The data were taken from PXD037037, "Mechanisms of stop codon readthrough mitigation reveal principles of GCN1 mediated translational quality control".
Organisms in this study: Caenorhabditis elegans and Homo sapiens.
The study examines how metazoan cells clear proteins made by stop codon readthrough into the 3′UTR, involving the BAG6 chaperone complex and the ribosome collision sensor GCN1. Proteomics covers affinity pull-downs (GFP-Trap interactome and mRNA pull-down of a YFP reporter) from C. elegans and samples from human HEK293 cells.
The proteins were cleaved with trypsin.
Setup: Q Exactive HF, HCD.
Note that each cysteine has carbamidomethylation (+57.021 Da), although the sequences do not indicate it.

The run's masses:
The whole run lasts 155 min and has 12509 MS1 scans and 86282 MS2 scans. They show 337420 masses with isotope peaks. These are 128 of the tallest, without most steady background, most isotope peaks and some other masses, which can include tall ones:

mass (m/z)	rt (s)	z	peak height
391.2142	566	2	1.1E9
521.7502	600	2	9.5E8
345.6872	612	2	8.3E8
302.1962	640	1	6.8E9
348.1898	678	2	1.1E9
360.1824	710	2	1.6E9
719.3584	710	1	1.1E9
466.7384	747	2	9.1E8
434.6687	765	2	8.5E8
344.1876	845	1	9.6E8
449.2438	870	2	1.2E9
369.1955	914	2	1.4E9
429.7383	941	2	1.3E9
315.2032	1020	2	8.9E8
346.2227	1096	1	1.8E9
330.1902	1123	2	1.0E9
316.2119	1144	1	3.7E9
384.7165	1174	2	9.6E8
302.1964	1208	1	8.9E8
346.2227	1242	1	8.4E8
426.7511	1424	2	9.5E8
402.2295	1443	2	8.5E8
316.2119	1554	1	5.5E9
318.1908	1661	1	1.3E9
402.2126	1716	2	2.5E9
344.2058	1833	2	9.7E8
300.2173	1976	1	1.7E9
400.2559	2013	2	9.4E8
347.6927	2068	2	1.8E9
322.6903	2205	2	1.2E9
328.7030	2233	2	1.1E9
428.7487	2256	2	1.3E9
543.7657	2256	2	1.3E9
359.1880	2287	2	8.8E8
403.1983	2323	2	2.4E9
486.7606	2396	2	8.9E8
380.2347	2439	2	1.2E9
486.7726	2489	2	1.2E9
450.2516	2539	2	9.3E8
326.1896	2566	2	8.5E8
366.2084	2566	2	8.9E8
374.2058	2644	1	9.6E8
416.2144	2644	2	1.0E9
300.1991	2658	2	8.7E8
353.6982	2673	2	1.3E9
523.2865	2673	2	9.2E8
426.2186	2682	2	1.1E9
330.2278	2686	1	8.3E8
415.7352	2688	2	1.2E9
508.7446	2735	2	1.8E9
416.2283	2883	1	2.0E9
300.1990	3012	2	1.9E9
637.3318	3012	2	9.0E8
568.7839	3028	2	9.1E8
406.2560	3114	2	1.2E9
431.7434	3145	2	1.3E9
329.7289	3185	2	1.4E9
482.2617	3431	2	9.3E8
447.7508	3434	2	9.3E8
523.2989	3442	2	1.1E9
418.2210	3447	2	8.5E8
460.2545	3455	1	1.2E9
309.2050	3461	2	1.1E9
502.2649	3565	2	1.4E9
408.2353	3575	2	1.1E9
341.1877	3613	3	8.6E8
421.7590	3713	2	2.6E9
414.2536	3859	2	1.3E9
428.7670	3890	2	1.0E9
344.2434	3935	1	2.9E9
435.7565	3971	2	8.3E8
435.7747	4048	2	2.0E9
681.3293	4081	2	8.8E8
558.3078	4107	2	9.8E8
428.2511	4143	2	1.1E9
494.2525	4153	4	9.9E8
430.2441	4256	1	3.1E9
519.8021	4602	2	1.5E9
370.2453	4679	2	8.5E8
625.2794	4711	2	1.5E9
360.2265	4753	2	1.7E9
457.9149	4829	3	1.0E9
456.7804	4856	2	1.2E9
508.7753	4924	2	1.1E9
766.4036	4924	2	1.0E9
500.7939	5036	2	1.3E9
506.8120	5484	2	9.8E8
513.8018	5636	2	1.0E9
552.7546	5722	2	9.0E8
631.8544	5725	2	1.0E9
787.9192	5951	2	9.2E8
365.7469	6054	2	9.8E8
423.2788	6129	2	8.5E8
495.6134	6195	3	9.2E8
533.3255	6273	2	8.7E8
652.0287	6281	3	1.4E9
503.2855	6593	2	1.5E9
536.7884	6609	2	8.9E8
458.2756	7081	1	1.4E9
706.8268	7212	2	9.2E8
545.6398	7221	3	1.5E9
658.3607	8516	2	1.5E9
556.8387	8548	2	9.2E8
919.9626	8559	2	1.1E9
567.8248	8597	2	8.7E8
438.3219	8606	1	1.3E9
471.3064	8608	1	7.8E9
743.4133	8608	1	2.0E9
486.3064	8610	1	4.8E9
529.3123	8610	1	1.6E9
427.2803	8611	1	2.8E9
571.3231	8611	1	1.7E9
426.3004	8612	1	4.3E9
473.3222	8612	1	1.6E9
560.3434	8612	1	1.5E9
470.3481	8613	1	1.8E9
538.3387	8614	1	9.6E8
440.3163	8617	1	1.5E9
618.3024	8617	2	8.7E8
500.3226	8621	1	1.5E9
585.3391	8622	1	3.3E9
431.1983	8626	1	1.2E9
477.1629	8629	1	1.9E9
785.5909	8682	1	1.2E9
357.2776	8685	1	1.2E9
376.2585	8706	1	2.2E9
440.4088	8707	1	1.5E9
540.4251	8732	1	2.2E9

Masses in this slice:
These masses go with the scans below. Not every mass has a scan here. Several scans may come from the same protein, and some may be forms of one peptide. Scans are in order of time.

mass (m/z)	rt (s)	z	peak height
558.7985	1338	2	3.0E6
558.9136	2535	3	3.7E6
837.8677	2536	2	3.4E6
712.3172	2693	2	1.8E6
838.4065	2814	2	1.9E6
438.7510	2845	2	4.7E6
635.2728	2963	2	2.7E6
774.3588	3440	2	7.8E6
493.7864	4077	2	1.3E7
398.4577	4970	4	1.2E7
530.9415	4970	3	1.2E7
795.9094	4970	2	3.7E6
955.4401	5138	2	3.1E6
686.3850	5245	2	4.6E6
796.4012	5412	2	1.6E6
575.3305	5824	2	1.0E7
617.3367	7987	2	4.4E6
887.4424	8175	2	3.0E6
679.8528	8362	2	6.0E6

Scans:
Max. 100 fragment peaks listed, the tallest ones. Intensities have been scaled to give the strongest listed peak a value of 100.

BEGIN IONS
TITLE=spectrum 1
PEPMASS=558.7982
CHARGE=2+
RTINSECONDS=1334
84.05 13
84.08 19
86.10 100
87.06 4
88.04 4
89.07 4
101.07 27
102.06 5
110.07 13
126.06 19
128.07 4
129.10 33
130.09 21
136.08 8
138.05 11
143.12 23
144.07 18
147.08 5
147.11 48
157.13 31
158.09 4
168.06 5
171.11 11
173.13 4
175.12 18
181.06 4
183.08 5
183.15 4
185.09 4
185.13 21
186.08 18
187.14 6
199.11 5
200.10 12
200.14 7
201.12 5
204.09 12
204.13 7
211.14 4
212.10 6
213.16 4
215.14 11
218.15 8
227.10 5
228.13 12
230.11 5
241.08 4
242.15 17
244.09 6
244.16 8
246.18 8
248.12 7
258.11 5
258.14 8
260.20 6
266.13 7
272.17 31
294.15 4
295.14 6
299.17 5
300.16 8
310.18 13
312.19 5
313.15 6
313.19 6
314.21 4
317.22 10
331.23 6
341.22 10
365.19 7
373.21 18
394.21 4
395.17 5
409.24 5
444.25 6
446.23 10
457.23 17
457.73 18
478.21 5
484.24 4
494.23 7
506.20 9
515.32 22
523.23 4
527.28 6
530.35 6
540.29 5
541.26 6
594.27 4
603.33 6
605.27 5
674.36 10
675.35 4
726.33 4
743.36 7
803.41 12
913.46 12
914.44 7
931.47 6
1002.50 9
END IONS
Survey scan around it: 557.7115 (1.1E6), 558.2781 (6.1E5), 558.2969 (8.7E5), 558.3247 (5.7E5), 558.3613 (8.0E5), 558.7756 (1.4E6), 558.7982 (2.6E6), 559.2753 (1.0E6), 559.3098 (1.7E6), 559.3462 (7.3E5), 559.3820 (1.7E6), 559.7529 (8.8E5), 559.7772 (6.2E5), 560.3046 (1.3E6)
Best candidate: IAQEAGHVYK isolated at M+1 0.99
Source protein: t-SNARE coiled-coil homology domain-containing protein (syx-18, O76413)
Assigned peaks: 86.10 -> L/I immonium; 147.11 -> y1; 129.10 -> y1-18; 157.13 -> a2; 101.07 -> Q immonium; 130.09 -> y1-17; 185.13 -> b2; 84.08 -> K-17 immonium; 457.73 -> y8-17^2; 457.23 -> y8-18^2; 310.18 -> y2; 110.07 -> H immonium; 84.05 -> E-18 immonium; 803.41 -> y7; 913.46 -> y8-18; 674.36 -> y6; 1002.50 -> y9; 136.08 -> Y immonium; 914.44 -> y8-17; 365.19 -> internal AGHV; 266.13 -> internal AGH; 313.19 -> b3; 603.33 -> y5; 931.47 -> y8; 258.11 -> internal EAG; 409.24 -> y3; 395.17 -> internal EAGH; 102.06 -> E immonium; 294.15 -> internal GHV

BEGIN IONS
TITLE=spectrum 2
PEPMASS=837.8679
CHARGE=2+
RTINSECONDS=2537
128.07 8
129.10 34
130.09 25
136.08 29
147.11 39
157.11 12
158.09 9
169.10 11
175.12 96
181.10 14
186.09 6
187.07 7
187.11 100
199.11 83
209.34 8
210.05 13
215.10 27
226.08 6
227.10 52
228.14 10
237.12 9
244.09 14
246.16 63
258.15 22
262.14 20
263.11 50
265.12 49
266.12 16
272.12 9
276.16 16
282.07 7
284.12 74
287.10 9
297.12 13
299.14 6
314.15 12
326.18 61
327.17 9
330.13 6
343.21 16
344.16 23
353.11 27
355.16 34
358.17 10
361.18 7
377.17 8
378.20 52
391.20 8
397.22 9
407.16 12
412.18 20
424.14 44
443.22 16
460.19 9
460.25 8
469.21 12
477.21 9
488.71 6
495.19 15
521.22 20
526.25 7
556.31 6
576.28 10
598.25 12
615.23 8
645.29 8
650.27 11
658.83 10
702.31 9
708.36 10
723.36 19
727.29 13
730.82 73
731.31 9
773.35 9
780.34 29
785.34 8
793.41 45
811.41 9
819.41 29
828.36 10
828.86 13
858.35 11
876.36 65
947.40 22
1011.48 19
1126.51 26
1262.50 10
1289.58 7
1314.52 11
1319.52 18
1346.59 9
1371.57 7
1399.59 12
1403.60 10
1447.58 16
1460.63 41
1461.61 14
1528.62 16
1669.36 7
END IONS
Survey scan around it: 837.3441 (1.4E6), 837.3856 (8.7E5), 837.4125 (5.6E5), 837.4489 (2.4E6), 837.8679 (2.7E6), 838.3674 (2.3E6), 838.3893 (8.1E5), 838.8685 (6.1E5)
Best candidate: DVGGGYDAERESYEK 0.99
Source protein: t-SNARE coiled-coil homology domain-containing protein (syx-18, O76413)
Assigned peaks: 187.11 -> a2; 730.82 -> y13^2; 1460.63 -> y13; 147.11 -> y1; 129.10 -> y1-18; 136.08 -> Y immonium; 780.34 -> y14^2; 215.10 -> b2; 1126.51 -> y9; 130.09 -> y1-17; 258.15 -> y2-18; 1011.48 -> y8; 276.16 -> y2; 1528.62 -> b14; 828.86 -> precursor-18^2; 1399.59 -> b13; 1403.60 -> y12; 811.41 -> y6; 1346.59 -> y11; 702.31 -> y12^2; 272.12 -> b3; 645.29 -> y10^2; 526.25 -> y4; 1289.58 -> y10

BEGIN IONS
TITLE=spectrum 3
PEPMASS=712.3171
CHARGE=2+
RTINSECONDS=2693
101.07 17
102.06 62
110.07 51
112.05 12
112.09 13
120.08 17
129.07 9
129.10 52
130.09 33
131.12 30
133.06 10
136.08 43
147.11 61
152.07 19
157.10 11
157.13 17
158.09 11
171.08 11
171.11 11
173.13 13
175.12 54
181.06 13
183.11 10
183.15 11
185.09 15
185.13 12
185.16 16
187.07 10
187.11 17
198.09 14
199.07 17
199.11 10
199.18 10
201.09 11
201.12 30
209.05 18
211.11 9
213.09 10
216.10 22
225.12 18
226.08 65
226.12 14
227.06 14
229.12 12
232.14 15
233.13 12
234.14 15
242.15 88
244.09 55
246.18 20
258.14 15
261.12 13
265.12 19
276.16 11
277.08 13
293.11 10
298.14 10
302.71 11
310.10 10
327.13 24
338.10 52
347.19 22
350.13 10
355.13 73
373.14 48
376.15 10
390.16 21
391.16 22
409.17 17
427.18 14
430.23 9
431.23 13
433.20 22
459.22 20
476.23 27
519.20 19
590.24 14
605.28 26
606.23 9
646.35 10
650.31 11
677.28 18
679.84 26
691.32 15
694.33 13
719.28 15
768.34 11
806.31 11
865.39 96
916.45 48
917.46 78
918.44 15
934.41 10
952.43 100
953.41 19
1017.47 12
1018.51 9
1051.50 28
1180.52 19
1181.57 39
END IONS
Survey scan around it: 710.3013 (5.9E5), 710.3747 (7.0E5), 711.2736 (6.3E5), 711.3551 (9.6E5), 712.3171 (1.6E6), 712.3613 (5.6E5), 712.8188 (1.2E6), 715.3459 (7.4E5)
Best candidate: ENEVSPYEEAEK 0.99
Source protein: Insulin-like receptor (daf-2, Q968Y9)
Assigned peaks: 952.43 -> y8; 865.39 -> y7; 355.13 -> b3-18; 226.08 -> b2-18; 102.06 -> a1; 147.11 -> y1; 244.09 -> b2; 129.10 -> y1-18; 373.14 -> b3; 136.08 -> Y immonium; 130.09 -> y1-17; 1051.50 -> y9; 476.23 -> y4; 605.28 -> y5; 347.19 -> y3; 216.10 -> a2; 433.20 -> y7^2; 258.14 -> y2-18; 227.06 -> b2-17; 768.34 -> y6; 276.16 -> y2

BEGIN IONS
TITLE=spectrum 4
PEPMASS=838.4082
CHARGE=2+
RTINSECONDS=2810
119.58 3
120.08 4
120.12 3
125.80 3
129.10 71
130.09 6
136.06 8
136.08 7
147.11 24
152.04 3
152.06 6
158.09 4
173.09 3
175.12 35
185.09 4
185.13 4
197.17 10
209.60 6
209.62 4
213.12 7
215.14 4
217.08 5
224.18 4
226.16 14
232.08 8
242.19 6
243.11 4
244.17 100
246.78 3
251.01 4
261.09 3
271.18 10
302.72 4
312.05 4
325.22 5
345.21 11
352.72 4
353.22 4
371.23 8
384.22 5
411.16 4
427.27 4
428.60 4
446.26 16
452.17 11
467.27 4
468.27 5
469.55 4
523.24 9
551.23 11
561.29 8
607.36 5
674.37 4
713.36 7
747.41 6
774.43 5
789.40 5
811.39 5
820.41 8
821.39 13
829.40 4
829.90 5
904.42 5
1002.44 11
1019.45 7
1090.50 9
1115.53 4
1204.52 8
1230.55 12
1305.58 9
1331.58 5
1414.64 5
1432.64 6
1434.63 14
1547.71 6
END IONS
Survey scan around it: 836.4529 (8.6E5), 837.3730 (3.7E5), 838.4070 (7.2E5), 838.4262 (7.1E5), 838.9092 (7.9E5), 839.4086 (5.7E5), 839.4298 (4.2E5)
Best candidate: KLETNADDDLDTTPK 0.99
Source protein: ANK_REP_REGION domain-containing protein (gfi-2, Q95ZS1)
Assigned peaks: 244.17 -> y2; 129.10 -> y1-18; 147.11 -> y1; 446.26 -> y4; 1434.63 -> y13; 226.16 -> y2-18; 1230.55 -> b11; 1002.44 -> b9; 345.21 -> y3; 1090.50 -> y10; 1305.58 -> y12; 1204.52 -> y11; 561.29 -> y5; 371.23 -> b3; 1019.45 -> y9; 1432.64 -> b13; 242.19 -> b2; 1547.71 -> y14; 130.09 -> y1-17; 829.90 -> precursor-17^2; 1414.64 -> b13-18; 789.40 -> y7; 904.42 -> y8; 1331.58 -> b12; 217.08 -> internal DT; 829.40 -> precursor-18^2; 353.22 -> b3-18; 224.18 -> b2-18; 674.37 -> y6; 1115.53 -> b10

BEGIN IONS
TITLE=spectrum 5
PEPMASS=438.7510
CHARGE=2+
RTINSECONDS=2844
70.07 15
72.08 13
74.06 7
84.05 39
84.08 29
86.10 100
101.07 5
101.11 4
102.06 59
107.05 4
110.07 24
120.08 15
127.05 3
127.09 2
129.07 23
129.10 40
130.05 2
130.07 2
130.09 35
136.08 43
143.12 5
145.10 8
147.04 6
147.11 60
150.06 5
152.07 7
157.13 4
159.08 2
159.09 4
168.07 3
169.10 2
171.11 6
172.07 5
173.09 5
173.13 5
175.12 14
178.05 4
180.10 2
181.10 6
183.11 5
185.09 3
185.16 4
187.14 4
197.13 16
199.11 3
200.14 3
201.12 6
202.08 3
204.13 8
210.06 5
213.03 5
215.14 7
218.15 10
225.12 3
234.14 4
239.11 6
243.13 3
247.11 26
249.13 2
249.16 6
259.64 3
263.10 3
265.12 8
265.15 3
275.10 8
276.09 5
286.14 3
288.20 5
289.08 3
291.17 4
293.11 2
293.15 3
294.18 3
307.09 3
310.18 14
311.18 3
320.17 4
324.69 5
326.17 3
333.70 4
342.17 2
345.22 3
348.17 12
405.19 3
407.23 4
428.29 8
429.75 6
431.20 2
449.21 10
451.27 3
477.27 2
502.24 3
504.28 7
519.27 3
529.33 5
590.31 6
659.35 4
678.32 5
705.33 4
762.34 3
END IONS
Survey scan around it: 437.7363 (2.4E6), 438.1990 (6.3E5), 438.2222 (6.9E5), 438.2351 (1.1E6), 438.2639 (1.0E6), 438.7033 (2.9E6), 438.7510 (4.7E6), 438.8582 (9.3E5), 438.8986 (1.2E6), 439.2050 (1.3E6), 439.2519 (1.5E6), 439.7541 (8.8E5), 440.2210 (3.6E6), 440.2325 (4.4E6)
Best candidate: [-17.0265]-QVHTPLAK 0.98
Source protein: Serine hydroxymethyltransferase (mel-32, P50432)
Assigned peaks: 86.10 -> L/I immonium; 147.11 -> y1; 129.10 -> y1-18; 84.05 -> a1; 130.09 -> y1-17; 84.08 -> K-17 immonium; 110.07 -> H immonium; 70.07 -> P immonium; 72.08 -> V immonium; 348.17 -> b3; 218.15 -> y2; 449.21 -> b4; 428.29 -> y4; 74.06 -> T immonium; 201.12 -> y2-17; 429.75 -> precursor-18^2; 101.07 -> Q immonium; 324.69 -> y6-18^2; 529.33 -> y5; 183.11 -> a2; 333.70 -> y6^2; 320.17 -> a3; 101.11 -> K immonium; 659.35 -> b6; 200.14 -> y2-18; 431.20 -> b4-18

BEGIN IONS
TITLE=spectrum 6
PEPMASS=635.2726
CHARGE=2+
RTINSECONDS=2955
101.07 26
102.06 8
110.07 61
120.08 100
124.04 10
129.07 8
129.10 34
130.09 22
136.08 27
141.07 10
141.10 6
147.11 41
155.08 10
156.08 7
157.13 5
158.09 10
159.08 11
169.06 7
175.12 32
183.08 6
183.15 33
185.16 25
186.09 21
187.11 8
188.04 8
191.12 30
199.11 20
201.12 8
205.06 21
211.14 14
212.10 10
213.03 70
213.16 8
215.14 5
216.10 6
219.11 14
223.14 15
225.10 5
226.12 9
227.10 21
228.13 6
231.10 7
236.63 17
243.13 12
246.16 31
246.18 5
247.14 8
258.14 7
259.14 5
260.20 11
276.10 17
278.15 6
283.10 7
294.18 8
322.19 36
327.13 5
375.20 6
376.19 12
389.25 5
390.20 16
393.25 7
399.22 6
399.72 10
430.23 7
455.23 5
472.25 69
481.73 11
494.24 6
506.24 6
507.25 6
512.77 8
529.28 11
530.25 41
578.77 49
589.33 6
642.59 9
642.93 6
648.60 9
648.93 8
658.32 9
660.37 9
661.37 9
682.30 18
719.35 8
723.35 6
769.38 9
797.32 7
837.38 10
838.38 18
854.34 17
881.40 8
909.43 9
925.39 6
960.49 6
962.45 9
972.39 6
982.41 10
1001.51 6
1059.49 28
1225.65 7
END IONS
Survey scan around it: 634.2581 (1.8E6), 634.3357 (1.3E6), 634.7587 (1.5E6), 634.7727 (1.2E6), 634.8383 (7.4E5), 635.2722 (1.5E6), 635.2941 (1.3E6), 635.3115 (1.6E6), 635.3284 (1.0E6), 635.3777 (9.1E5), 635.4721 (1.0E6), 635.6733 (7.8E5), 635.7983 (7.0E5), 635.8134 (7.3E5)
Best candidate: none found

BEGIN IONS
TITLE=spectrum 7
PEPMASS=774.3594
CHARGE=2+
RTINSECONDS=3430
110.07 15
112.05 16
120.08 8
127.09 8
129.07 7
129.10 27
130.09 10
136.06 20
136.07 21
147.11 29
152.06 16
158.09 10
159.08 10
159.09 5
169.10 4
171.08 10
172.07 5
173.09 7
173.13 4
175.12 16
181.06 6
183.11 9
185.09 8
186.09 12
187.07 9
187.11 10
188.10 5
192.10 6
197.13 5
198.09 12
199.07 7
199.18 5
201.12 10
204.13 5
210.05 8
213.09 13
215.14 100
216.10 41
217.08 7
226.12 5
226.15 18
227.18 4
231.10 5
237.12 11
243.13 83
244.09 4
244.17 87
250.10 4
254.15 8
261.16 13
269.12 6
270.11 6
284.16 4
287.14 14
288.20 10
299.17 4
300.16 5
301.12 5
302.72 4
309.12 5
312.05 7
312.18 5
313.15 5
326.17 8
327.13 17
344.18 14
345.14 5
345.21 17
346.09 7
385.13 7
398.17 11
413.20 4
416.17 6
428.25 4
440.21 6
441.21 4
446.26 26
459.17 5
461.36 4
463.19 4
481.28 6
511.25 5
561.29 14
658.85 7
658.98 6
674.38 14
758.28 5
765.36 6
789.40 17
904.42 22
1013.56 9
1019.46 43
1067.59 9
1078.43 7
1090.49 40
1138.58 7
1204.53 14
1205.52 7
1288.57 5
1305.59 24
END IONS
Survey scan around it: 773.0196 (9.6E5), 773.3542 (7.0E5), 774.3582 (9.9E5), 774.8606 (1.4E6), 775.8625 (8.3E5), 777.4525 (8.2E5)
Against scan 4, the neutral mass is about 128.10 Da lighter. Recurring here: scan 4's y5, y6, y7, y8, y9, y10, y11 and y12. Shifted by that mass: scan 4's b3 to 243.13 (b2 here).
Best candidate: LETNADDDLDTTPK 0.99
Source protein: ANK_REP_REGION domain-containing protein (gfi-2, Q95ZS1)
Assigned peaks: 215.14 -> a2; 244.17 -> y2; 243.13 -> b2; 1019.46 -> y9; 216.10 -> internal TN; 1090.49 -> y10; 147.11 -> y1; 129.10 -> y1-18; 446.26 -> y4; 1305.59 -> y12; 904.42 -> y8; 226.15 -> y2-18; 789.40 -> y7; 345.21 -> y3; 327.13 -> internal ETN-18; 1204.53 -> y11; 287.14 -> internal TNA; 344.18 -> b3; 674.38 -> y6; 561.29 -> y5; 213.09 -> internal ET-18; 186.09 -> internal NA; 198.09 -> internal TN-18; 159.08 -> internal AD-28; 130.09 -> y1-17; 158.09 -> internal NA-28; 187.07 -> internal AD; 326.17 -> b3-18; 199.07 -> internal DT-18; 217.08 -> internal DT; 346.09 -> internal DDD; 269.12 -> internal TNA-18; 440.21 -> b4-18; 765.36 -> precursor-18^2; 188.10 -> internal TN-28; 301.12 -> internal NAD; 459.17 -> internal DDDL; 1288.57 -> y12-17; 345.14 -> internal ETN; 511.25 -> b5-18; 231.10 -> internal ET; 300.16 -> internal TTP; 428.25 -> y4-18

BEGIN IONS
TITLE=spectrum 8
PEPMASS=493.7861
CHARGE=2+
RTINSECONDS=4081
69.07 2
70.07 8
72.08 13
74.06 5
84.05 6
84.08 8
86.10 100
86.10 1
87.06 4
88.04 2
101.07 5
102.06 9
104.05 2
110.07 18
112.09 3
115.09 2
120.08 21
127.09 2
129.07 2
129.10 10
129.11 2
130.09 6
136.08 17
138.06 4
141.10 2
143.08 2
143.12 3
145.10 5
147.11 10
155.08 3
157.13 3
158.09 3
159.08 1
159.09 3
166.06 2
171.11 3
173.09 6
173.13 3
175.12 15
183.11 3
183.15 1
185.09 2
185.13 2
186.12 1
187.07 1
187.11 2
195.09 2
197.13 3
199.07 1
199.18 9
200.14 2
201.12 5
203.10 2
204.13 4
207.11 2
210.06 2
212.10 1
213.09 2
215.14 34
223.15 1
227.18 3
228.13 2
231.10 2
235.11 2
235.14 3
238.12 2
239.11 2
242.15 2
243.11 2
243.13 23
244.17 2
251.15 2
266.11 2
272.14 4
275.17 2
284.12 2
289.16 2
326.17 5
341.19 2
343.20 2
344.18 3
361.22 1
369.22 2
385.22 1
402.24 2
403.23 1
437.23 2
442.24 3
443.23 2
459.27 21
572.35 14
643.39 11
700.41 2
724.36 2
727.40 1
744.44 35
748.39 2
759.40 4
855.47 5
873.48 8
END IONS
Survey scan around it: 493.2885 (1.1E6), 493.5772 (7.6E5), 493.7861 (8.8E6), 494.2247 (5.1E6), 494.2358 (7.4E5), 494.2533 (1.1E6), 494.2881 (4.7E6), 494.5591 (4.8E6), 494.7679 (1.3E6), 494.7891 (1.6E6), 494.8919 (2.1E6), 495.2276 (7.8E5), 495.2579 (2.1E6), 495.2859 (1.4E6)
Best candidate: IETALGLNR 0.99
Source protein: Serine or cysteine protease inhibitor (srp-6, G5EFH4)
Assigned peaks: 86.10 -> L/I immonium; 744.44 -> y7; 215.14 -> a2; 243.13 -> b2; 459.27 -> y4; 175.12 -> y1; 572.35 -> y5; 643.39 -> y6; 102.06 -> E immonium; 873.48 -> y8; 173.09 -> internal TA; 84.05 -> E-18 immonium; 145.10 -> internal TA-28; 74.06 -> T immonium; 855.47 -> y8-18; 326.17 -> b3-18; 87.06 -> N immonium; 272.14 -> y2-17; 158.09 -> y1-17; 157.13 -> internal AL-28; 143.12 -> internal LG-28; 112.09 -> R-17 immonium; 442.24 -> y4-17; 171.11 -> internal LG; 344.18 -> b3; 155.08 -> internal TA-18; 228.13 -> internal LN; 213.09 -> internal ET-18; 402.24 -> y3; 289.16 -> y2; 185.13 -> internal AL; 343.20 -> internal TALG; 203.10 -> internal ET-28; 200.14 -> internal LN-28; 231.10 -> internal ET; 242.15 -> internal ALG; 129.11 -> R immonium; 385.22 -> y3-17

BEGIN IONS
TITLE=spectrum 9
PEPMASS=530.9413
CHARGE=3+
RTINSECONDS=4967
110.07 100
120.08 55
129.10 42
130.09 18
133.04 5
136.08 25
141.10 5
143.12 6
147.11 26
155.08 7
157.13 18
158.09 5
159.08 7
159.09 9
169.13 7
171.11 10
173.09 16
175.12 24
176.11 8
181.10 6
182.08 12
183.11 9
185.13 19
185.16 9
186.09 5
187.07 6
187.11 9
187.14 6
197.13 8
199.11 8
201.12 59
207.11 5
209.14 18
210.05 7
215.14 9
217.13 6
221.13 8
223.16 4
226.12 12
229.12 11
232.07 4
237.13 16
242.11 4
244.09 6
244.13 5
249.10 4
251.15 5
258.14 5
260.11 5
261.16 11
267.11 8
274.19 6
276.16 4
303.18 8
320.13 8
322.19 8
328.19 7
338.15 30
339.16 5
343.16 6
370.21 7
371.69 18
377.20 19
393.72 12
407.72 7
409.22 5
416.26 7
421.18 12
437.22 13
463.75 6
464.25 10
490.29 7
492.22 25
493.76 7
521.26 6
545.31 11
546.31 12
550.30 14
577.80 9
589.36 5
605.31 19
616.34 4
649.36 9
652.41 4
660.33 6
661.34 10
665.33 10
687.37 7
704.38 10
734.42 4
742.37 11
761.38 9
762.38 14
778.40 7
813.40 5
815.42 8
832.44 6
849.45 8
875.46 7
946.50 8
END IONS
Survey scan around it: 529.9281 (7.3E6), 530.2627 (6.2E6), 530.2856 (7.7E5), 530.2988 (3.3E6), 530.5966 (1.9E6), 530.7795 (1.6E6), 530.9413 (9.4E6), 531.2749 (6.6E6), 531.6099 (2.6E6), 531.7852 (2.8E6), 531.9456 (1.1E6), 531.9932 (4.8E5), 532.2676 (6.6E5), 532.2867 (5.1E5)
Best candidate: AEHVLDLAHIACNK 0.99
Source protein: Serine hydroxymethyltransferase (mel-32, P50432)
Assigned peaks: 110.07 -> H immonium; 129.10 -> y1-18; 338.15 -> b3; 147.11 -> y1; 492.22 -> y4; 605.31 -> y5; 371.69 -> y6^2; 130.09 -> y1-17; 173.09 -> a2; 550.30 -> b5; 437.22 -> b4; 421.18 -> y3; 261.16 -> y2; 742.37 -> y6; 665.33 -> b6; 464.25 -> y12^3; 577.80 -> y10^2; 849.45 -> b8; 322.19 -> internal LAH; 320.13 -> b3-18; 493.76 -> b9^2; 328.19 -> internal VLD; 778.40 -> b7; 521.26 -> y9^2; 463.75 -> y8^2; 409.22 -> a4; 133.04 -> C(cam) immonium; 813.40 -> y7; 244.13 -> y2-17

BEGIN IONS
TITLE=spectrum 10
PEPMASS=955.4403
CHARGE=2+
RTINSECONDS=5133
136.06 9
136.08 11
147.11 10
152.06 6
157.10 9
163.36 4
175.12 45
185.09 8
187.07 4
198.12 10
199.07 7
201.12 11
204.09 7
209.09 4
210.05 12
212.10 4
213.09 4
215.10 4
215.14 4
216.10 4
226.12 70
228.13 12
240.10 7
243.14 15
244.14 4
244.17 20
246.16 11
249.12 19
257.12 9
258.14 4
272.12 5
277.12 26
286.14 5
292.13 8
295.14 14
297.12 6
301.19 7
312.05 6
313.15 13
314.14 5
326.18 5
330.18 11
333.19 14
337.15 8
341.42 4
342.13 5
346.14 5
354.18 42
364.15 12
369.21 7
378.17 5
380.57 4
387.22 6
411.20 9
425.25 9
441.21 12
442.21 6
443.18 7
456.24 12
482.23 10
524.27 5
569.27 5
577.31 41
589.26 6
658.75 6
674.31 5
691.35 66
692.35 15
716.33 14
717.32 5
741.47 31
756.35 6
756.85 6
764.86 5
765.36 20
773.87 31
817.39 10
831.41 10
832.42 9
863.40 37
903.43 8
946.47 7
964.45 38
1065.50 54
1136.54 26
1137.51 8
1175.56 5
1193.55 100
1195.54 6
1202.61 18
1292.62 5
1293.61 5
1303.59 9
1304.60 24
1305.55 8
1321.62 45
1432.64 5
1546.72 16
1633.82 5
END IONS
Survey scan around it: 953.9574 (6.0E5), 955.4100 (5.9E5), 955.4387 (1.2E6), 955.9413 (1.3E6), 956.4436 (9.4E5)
Best candidate: FESPQQGATTGDNPFSAR 0.99
Source protein: ANK_REP_REGION domain-containing protein (gfi-2, Q95ZS1)
Assigned peaks: 1193.55 -> y12; 226.12 -> internal PQ; 691.35 -> y6; 1065.50 -> y10; 175.12 -> y1; 1321.62 -> y13; 354.18 -> internal PQQ; 577.31 -> y5; 964.45 -> y9; 863.40 -> y8; 773.87 -> y15^2; 1136.54 -> y11; 277.12 -> b2; 1304.60 -> y13-17; 765.36 -> y15-17^2; 249.12 -> a2; 1546.72 -> y15; 295.14 -> internal SPQ-18; 716.33 -> y14-18^2; 333.19 -> y3; 313.15 -> internal SPQ; 364.15 -> b3; 441.21 -> internal SPQQ; 246.16 -> y2; 198.12 -> internal PQ-28; 817.39 -> y16^2; 482.23 -> internal PQQGA; 1303.59 -> y13-18; 411.20 -> internal PQQG; 157.10 -> internal SP-28; 257.12 -> internal QQ; 185.09 -> internal SP; 589.26 -> b5; 717.32 -> b6; 1432.64 -> y14-17; 764.86 -> y15-18^2; 1175.56 -> y12-18; 314.14 -> internal QQG; 346.14 -> b3-18; 212.10 -> internal NP

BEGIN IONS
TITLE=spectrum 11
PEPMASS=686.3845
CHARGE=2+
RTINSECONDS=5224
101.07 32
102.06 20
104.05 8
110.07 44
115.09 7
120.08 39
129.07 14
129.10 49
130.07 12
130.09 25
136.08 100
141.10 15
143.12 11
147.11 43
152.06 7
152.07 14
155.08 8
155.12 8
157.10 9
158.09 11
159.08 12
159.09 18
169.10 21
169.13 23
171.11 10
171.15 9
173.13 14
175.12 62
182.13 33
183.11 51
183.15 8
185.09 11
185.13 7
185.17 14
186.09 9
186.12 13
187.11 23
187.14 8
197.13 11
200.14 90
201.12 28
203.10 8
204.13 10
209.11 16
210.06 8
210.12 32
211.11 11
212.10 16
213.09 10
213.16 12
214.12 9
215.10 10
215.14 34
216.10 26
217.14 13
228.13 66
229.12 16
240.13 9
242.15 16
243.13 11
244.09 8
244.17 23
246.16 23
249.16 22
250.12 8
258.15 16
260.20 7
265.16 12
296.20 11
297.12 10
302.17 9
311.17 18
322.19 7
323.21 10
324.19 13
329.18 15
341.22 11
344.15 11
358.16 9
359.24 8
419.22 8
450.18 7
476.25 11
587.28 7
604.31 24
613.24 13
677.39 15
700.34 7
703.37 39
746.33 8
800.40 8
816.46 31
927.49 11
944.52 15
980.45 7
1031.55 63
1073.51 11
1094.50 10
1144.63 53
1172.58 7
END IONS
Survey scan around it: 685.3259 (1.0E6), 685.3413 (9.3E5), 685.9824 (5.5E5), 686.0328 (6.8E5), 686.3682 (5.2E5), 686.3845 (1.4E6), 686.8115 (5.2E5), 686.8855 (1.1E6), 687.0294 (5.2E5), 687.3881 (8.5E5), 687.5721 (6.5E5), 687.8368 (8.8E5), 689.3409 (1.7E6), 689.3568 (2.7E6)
Best candidate: QVISQLVQTEAR 0.99
Source protein: ANK_REP_REGION domain-containing protein (gfi-2, Q95ZS1)
Assigned peaks: 200.14 -> a2; 228.13 -> b2; 1031.55 -> y9; 175.12 -> y1; 1144.63 -> y10; 703.37 -> y6; 101.07 -> a1; 210.12 -> b2-18; 816.46 -> y7; 604.31 -> y5; 246.16 -> y2; 102.06 -> E immonium; 311.17 -> internal ISQ-18; 677.39 -> precursor-18^2; 944.52 -> y8; 329.18 -> internal ISQ; 324.19 -> b3-17; 158.09 -> y1-17; 927.49 -> y8-17; 476.25 -> y4; 211.11 -> b2-17; 341.22 -> b3; 323.21 -> b3-18; 587.28 -> y5-17

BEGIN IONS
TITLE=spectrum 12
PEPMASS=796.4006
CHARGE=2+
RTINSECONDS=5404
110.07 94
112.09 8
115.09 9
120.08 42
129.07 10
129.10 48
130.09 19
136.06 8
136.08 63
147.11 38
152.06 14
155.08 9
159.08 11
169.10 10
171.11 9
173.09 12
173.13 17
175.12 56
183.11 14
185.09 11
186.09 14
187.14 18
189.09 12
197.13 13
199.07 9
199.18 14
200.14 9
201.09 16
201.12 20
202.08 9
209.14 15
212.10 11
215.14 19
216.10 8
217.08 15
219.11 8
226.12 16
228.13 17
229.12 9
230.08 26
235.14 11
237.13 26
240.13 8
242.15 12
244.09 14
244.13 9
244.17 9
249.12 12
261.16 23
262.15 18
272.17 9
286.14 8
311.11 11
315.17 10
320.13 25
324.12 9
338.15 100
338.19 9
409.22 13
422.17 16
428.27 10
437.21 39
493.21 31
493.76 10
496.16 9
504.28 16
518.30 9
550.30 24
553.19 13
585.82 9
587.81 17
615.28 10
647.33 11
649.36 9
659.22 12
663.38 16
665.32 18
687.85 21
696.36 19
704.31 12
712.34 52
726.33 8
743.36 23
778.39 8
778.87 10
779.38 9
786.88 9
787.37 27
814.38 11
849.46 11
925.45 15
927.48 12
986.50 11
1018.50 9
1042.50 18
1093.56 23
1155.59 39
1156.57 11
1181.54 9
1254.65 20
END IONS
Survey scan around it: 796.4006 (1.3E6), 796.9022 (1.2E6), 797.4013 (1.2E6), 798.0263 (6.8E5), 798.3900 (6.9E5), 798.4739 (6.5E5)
Relative to scan 9, the neutral mass is about 0.98 Da heavier. Recurring here: scan 9's b3, b4, b5, b6, b9^2 and y1. Shifted by that mass: scan 9's y3 to 422.17, y4 to 493.21, y6 to 743.36, y7 to 814.38.
Best candidate: AEHVLDLAHIACN[+0.9840]K 0.99
Source protein: Serine hydroxymethyltransferase (mel-32, P50432)
Assigned peaks: 338.15 -> b3; 110.07 -> H immonium; 129.10 -> y1-18; 1155.59 -> y10; 437.21 -> b4; 147.11 -> y1; 493.21 -> y4; 320.13 -> b3-18; 550.30 -> b5; 743.36 -> y6; 687.85 -> y12-17^2; 1254.65 -> y11; 696.36 -> y12^2; 130.09 -> y1-17; 665.32 -> b6; 1042.50 -> y9; 422.17 -> y3; 201.09 -> b2; 409.22 -> a4; 927.48 -> y8; 173.09 -> a2; 986.50 -> b9; 814.38 -> y7; 493.76 -> b9^2; 244.13 -> y2-18; 585.82 -> b11^2; 726.33 -> y6-17

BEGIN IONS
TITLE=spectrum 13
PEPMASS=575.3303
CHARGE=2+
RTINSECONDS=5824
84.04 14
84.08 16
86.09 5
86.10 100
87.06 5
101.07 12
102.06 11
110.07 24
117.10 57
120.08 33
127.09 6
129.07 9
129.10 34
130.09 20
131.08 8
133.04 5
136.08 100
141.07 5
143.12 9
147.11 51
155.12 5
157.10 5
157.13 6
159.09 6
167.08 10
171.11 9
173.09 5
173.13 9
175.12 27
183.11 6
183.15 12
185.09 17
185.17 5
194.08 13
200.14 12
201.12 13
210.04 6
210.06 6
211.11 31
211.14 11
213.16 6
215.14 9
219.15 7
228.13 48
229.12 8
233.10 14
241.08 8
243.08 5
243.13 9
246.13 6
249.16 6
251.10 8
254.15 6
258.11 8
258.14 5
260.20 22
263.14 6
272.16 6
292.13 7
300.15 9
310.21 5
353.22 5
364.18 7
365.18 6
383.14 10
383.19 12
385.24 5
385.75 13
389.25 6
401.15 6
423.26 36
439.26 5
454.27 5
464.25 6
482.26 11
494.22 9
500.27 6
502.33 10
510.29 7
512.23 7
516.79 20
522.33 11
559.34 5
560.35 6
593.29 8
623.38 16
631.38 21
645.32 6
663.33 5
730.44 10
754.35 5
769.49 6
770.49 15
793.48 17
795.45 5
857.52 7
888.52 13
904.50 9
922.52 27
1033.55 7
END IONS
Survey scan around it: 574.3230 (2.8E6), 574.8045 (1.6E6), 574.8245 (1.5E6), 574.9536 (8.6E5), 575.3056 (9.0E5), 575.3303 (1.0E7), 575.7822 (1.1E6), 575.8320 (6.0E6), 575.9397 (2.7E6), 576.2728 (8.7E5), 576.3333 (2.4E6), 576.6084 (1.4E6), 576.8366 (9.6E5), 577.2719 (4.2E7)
Best candidate: VQEGLTVYLK 0.99
Source protein: t-SNARE coiled-coil homology domain-containing protein (syx-18, O76413)
Assigned peaks: 136.08 -> Y immonium; 86.10 -> L/I immonium; 147.11 -> y1; 228.13 -> b2; 423.26 -> y3; 129.10 -> y1-18; 211.11 -> b2-17; 922.52 -> y8; 260.20 -> y2; 516.79 -> y9-18^2; 130.09 -> y1-17; 793.48 -> y7; 623.38 -> y5; 84.08 -> K-17 immonium; 84.04 -> E-18 immonium; 200.14 -> a2; 101.07 -> Q immonium; 102.06 -> E immonium; 522.33 -> y4; 300.15 -> internal EGL; 1033.55 -> y9-17; 272.16 -> internal GLT; 254.15 -> internal GLT-18

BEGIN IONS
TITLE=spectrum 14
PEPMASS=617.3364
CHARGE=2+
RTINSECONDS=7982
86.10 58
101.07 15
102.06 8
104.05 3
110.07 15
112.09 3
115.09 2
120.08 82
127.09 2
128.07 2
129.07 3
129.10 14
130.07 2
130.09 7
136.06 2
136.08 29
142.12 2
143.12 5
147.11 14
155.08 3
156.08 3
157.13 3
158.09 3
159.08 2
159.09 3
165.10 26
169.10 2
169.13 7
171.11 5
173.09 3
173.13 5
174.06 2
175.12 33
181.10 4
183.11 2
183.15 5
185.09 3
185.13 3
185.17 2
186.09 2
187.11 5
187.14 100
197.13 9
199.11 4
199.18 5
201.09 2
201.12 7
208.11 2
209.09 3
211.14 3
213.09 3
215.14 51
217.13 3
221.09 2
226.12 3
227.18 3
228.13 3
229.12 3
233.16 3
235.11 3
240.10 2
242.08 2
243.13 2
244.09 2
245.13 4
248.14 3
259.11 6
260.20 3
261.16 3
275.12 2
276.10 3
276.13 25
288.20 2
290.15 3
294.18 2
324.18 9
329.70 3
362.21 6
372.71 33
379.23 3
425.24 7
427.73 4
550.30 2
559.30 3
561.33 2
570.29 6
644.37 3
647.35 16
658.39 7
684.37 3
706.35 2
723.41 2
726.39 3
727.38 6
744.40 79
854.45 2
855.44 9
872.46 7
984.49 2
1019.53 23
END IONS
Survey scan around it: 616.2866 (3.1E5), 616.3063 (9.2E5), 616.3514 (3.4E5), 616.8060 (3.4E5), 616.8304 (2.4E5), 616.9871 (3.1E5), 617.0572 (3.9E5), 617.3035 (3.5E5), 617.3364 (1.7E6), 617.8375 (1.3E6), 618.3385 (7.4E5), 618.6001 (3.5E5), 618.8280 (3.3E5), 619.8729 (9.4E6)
Best candidate: TIFQPPFIDR 0.99
Source protein: t-SNARE coiled-coil homology domain-containing protein (syx-18, O76413)
Assigned peaks: 187.14 -> a2; 120.08 -> F immonium; 744.40 -> y6; 86.10 -> L/I immonium; 215.14 -> b2; 175.12 -> y1; 372.71 -> y6^2; 276.13 -> internal FQ; 1019.53 -> y8; 647.35 -> y5; 101.07 -> Q immonium; 197.13 -> b2-18; 324.18 -> y5^2; 855.44 -> y7-17; 201.12 -> internal ID-28; 872.46 -> y7; 570.29 -> b5-17; 727.38 -> y6-17; 362.21 -> b3; 427.73 -> y7-18^2; 245.13 -> internal PF; 158.09 -> y1-17; 726.39 -> y6-18; 229.12 -> internal ID; 684.37 -> b6; 217.13 -> internal PF-28; 233.16 -> internal IF-28; 290.15 -> y2; 261.16 -> internal IF; 112.09 -> R-17 immonium; 226.12 -> internal QP; 248.14 -> internal FQ-28; 550.30 -> y4; 854.45 -> y7-18

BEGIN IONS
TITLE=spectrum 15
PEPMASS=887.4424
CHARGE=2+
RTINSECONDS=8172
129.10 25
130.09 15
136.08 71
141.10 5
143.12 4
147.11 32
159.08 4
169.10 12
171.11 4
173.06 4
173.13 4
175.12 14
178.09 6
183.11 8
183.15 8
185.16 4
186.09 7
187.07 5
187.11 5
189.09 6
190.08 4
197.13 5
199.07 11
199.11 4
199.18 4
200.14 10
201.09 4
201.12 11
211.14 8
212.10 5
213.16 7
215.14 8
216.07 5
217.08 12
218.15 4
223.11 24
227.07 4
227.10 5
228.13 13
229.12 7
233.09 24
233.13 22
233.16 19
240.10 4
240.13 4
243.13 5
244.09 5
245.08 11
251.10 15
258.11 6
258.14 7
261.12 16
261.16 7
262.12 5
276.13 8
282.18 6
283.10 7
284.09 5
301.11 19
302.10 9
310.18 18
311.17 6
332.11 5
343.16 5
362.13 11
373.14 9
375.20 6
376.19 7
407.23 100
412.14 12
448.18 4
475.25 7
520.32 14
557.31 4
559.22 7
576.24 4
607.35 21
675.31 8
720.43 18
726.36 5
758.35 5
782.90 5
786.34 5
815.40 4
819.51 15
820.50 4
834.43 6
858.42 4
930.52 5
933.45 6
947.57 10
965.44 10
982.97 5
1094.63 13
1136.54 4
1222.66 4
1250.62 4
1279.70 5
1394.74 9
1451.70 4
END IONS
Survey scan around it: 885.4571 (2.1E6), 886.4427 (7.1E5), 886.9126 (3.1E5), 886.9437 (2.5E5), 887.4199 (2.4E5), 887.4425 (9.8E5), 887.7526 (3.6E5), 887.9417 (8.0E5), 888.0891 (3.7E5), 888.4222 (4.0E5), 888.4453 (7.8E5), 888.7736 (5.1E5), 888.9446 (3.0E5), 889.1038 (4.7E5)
Best candidate: YSEN[+0.9840]GQFQVLSLPYK 0.98
Source protein: Serine or cysteine protease inhibitor (srp-6, G5EFH4)
Assigned peaks: 407.23 -> y3; 136.08 -> Y immonium; 147.11 -> y1; 129.10 -> y1-18; 223.11 -> a2; 233.09 -> b2-18; 233.13 -> internal PY-28; 607.35 -> y5; 301.11 -> internal N[+0.9840]GQ; 720.43 -> y6; 310.18 -> y2; 261.12 -> internal PY; 130.09 -> y1-17; 251.10 -> b2; 520.32 -> y4; 1094.63 -> y9; 228.13 -> internal QV; 217.08 -> internal SE; 201.12 -> internal LS; 199.07 -> internal SE-18; 362.13 -> b3-18; 245.08 -> internal EN[+0.9840]; 947.57 -> y8; 200.14 -> internal QV-28; 1394.74 -> y12; 211.14 -> internal LP; 183.15 -> internal LP-28; 183.11 -> internal LS-18; 186.09 -> internal GQ; 213.16 -> internal VL; 189.09 -> internal SE-28; 375.20 -> internal FQV; 332.11 -> internal SEN[+0.9840]; 930.52 -> y8-17; 1279.70 -> y11; 185.16 -> internal VL-28; 227.07 -> internal EN[+0.9840]-18; 448.18 -> internal N[+0.9840]GQF; 173.06 -> internal N[+0.9840]G; 173.13 -> internal LS-28

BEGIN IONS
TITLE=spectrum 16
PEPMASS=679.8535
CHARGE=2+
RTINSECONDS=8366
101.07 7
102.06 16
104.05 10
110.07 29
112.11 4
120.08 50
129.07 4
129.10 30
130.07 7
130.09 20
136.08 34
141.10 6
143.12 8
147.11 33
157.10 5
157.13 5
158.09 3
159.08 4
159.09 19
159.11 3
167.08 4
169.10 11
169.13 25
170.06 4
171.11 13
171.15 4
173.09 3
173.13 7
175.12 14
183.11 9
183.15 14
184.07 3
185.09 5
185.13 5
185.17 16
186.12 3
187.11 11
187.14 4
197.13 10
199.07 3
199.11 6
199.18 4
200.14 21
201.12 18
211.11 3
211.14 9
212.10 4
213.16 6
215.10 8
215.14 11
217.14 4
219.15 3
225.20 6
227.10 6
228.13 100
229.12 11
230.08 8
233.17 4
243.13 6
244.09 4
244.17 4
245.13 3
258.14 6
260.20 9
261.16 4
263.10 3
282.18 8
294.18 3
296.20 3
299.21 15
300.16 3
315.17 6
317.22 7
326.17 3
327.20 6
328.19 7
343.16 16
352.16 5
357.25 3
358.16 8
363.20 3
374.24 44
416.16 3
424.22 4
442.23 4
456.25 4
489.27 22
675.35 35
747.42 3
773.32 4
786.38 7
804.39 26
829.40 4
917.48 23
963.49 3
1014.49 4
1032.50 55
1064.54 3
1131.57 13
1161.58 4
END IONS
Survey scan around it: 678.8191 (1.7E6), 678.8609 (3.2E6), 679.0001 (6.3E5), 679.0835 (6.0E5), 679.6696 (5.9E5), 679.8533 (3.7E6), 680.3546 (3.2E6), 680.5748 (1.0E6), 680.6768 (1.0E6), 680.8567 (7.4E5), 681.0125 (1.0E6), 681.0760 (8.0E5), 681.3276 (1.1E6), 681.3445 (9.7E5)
Best candidate: GGLVDLEWDGGLK 0.99
Source protein: Phospholipid/glycerol acyltransferase domain-containing protein (acl-4, Q9N5S8)
Assigned peaks: 228.13 -> b3; 1032.50 -> y9; 374.24 -> y4; 675.35 -> y6; 147.11 -> y1; 129.10 -> y1-18; 804.39 -> y7; 917.48 -> y8; 489.27 -> y5; 200.14 -> a3; 130.09 -> y1-17; 159.09 -> W immonium; 201.12 -> internal DL-28; 343.16 -> internal DGGL; 102.06 -> E immonium; 185.17 -> internal LV-28; 299.21 -> y3-18; 1131.57 -> y10; 171.11 -> internal GL; 215.14 -> internal LE-28; 187.11 -> internal VD-28; 229.12 -> internal DL; 260.20 -> y2; 143.12 -> internal GL-28; 358.16 -> internal DLE; 230.08 -> internal DGG; 215.10 -> internal VD; 328.19 -> internal LVD; 786.38 -> y7-18; 317.22 -> y3; 213.16 -> internal LV; 327.20 -> b4; 243.13 -> internal LE; 442.23 -> b5; 424.22 -> b5-18; 1014.49 -> y9-18; 416.16 -> internal WDGG

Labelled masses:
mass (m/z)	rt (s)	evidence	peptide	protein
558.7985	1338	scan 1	IAQEAGHVYK isolated at M+1	syx-18
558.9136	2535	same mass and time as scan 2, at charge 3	DVGGGYDAERESYEK	syx-18
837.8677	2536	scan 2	DVGGGYDAERESYEK	syx-18
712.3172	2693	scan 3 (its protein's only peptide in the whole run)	ENEVSPYEEAEK	daf-2 (rests on one peptide)
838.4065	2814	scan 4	KLETNADDDLDTTPK	gfi-2
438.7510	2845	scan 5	[-17.0265]-QVHTPLAK	mel-32
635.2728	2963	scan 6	not assigned	-
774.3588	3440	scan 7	LETNADDDLDTTPK	gfi-2
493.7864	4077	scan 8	IETALGLNR	srp-6
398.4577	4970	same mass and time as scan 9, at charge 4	AEHVLDLAHIACNK	mel-32
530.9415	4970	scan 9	AEHVLDLAHIACNK	mel-32
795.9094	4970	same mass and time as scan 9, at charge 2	AEHVLDLAHIACNK	mel-32
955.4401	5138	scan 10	FESPQQGATTGDNPFSAR	gfi-2
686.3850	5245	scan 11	QVISQLVQTEAR	gfi-2
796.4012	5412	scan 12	AEHVLDLAHIACN[+0.9840]K	mel-32
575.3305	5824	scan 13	VQEGLTVYLK	syx-18
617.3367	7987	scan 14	TIFQPPFIDR	syx-18
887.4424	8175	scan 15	YSEN[+0.9840]GQFQVLSLPYK	srp-6
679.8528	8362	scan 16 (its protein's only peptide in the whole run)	GGLVDLEWDGGLK	acl-4 (rests on one peptide)

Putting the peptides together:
- Scans 1, 2, 13 and 14: 4 peptides of t-SNARE coiled-coil homology domain-containing protein (syx-18, O76413). These scans cover residues 2-11, 134-143, 172-181 and 286-300 of its 415 residues.
- Scans 4, 7, 10 and 11: 4 peptides of ANK_REP_REGION domain-containing protein (gfi-2, Q95ZS1). These scans cover residues 298-309, 330-347 and 430-444 of its 480 residues.
- Scans 5, 9 and 12: 2 peptides of Serine hydroxymethyltransferase (mel-32, P50432). These scans cover residues 28-35 and 398-411 of its 507 residues.
- Scans 8 and 15: 2 peptides of Serine or cysteine protease inhibitor (srp-6, G5EFH4). These scans cover residues 213-227 and 277-285 of its 375 residues.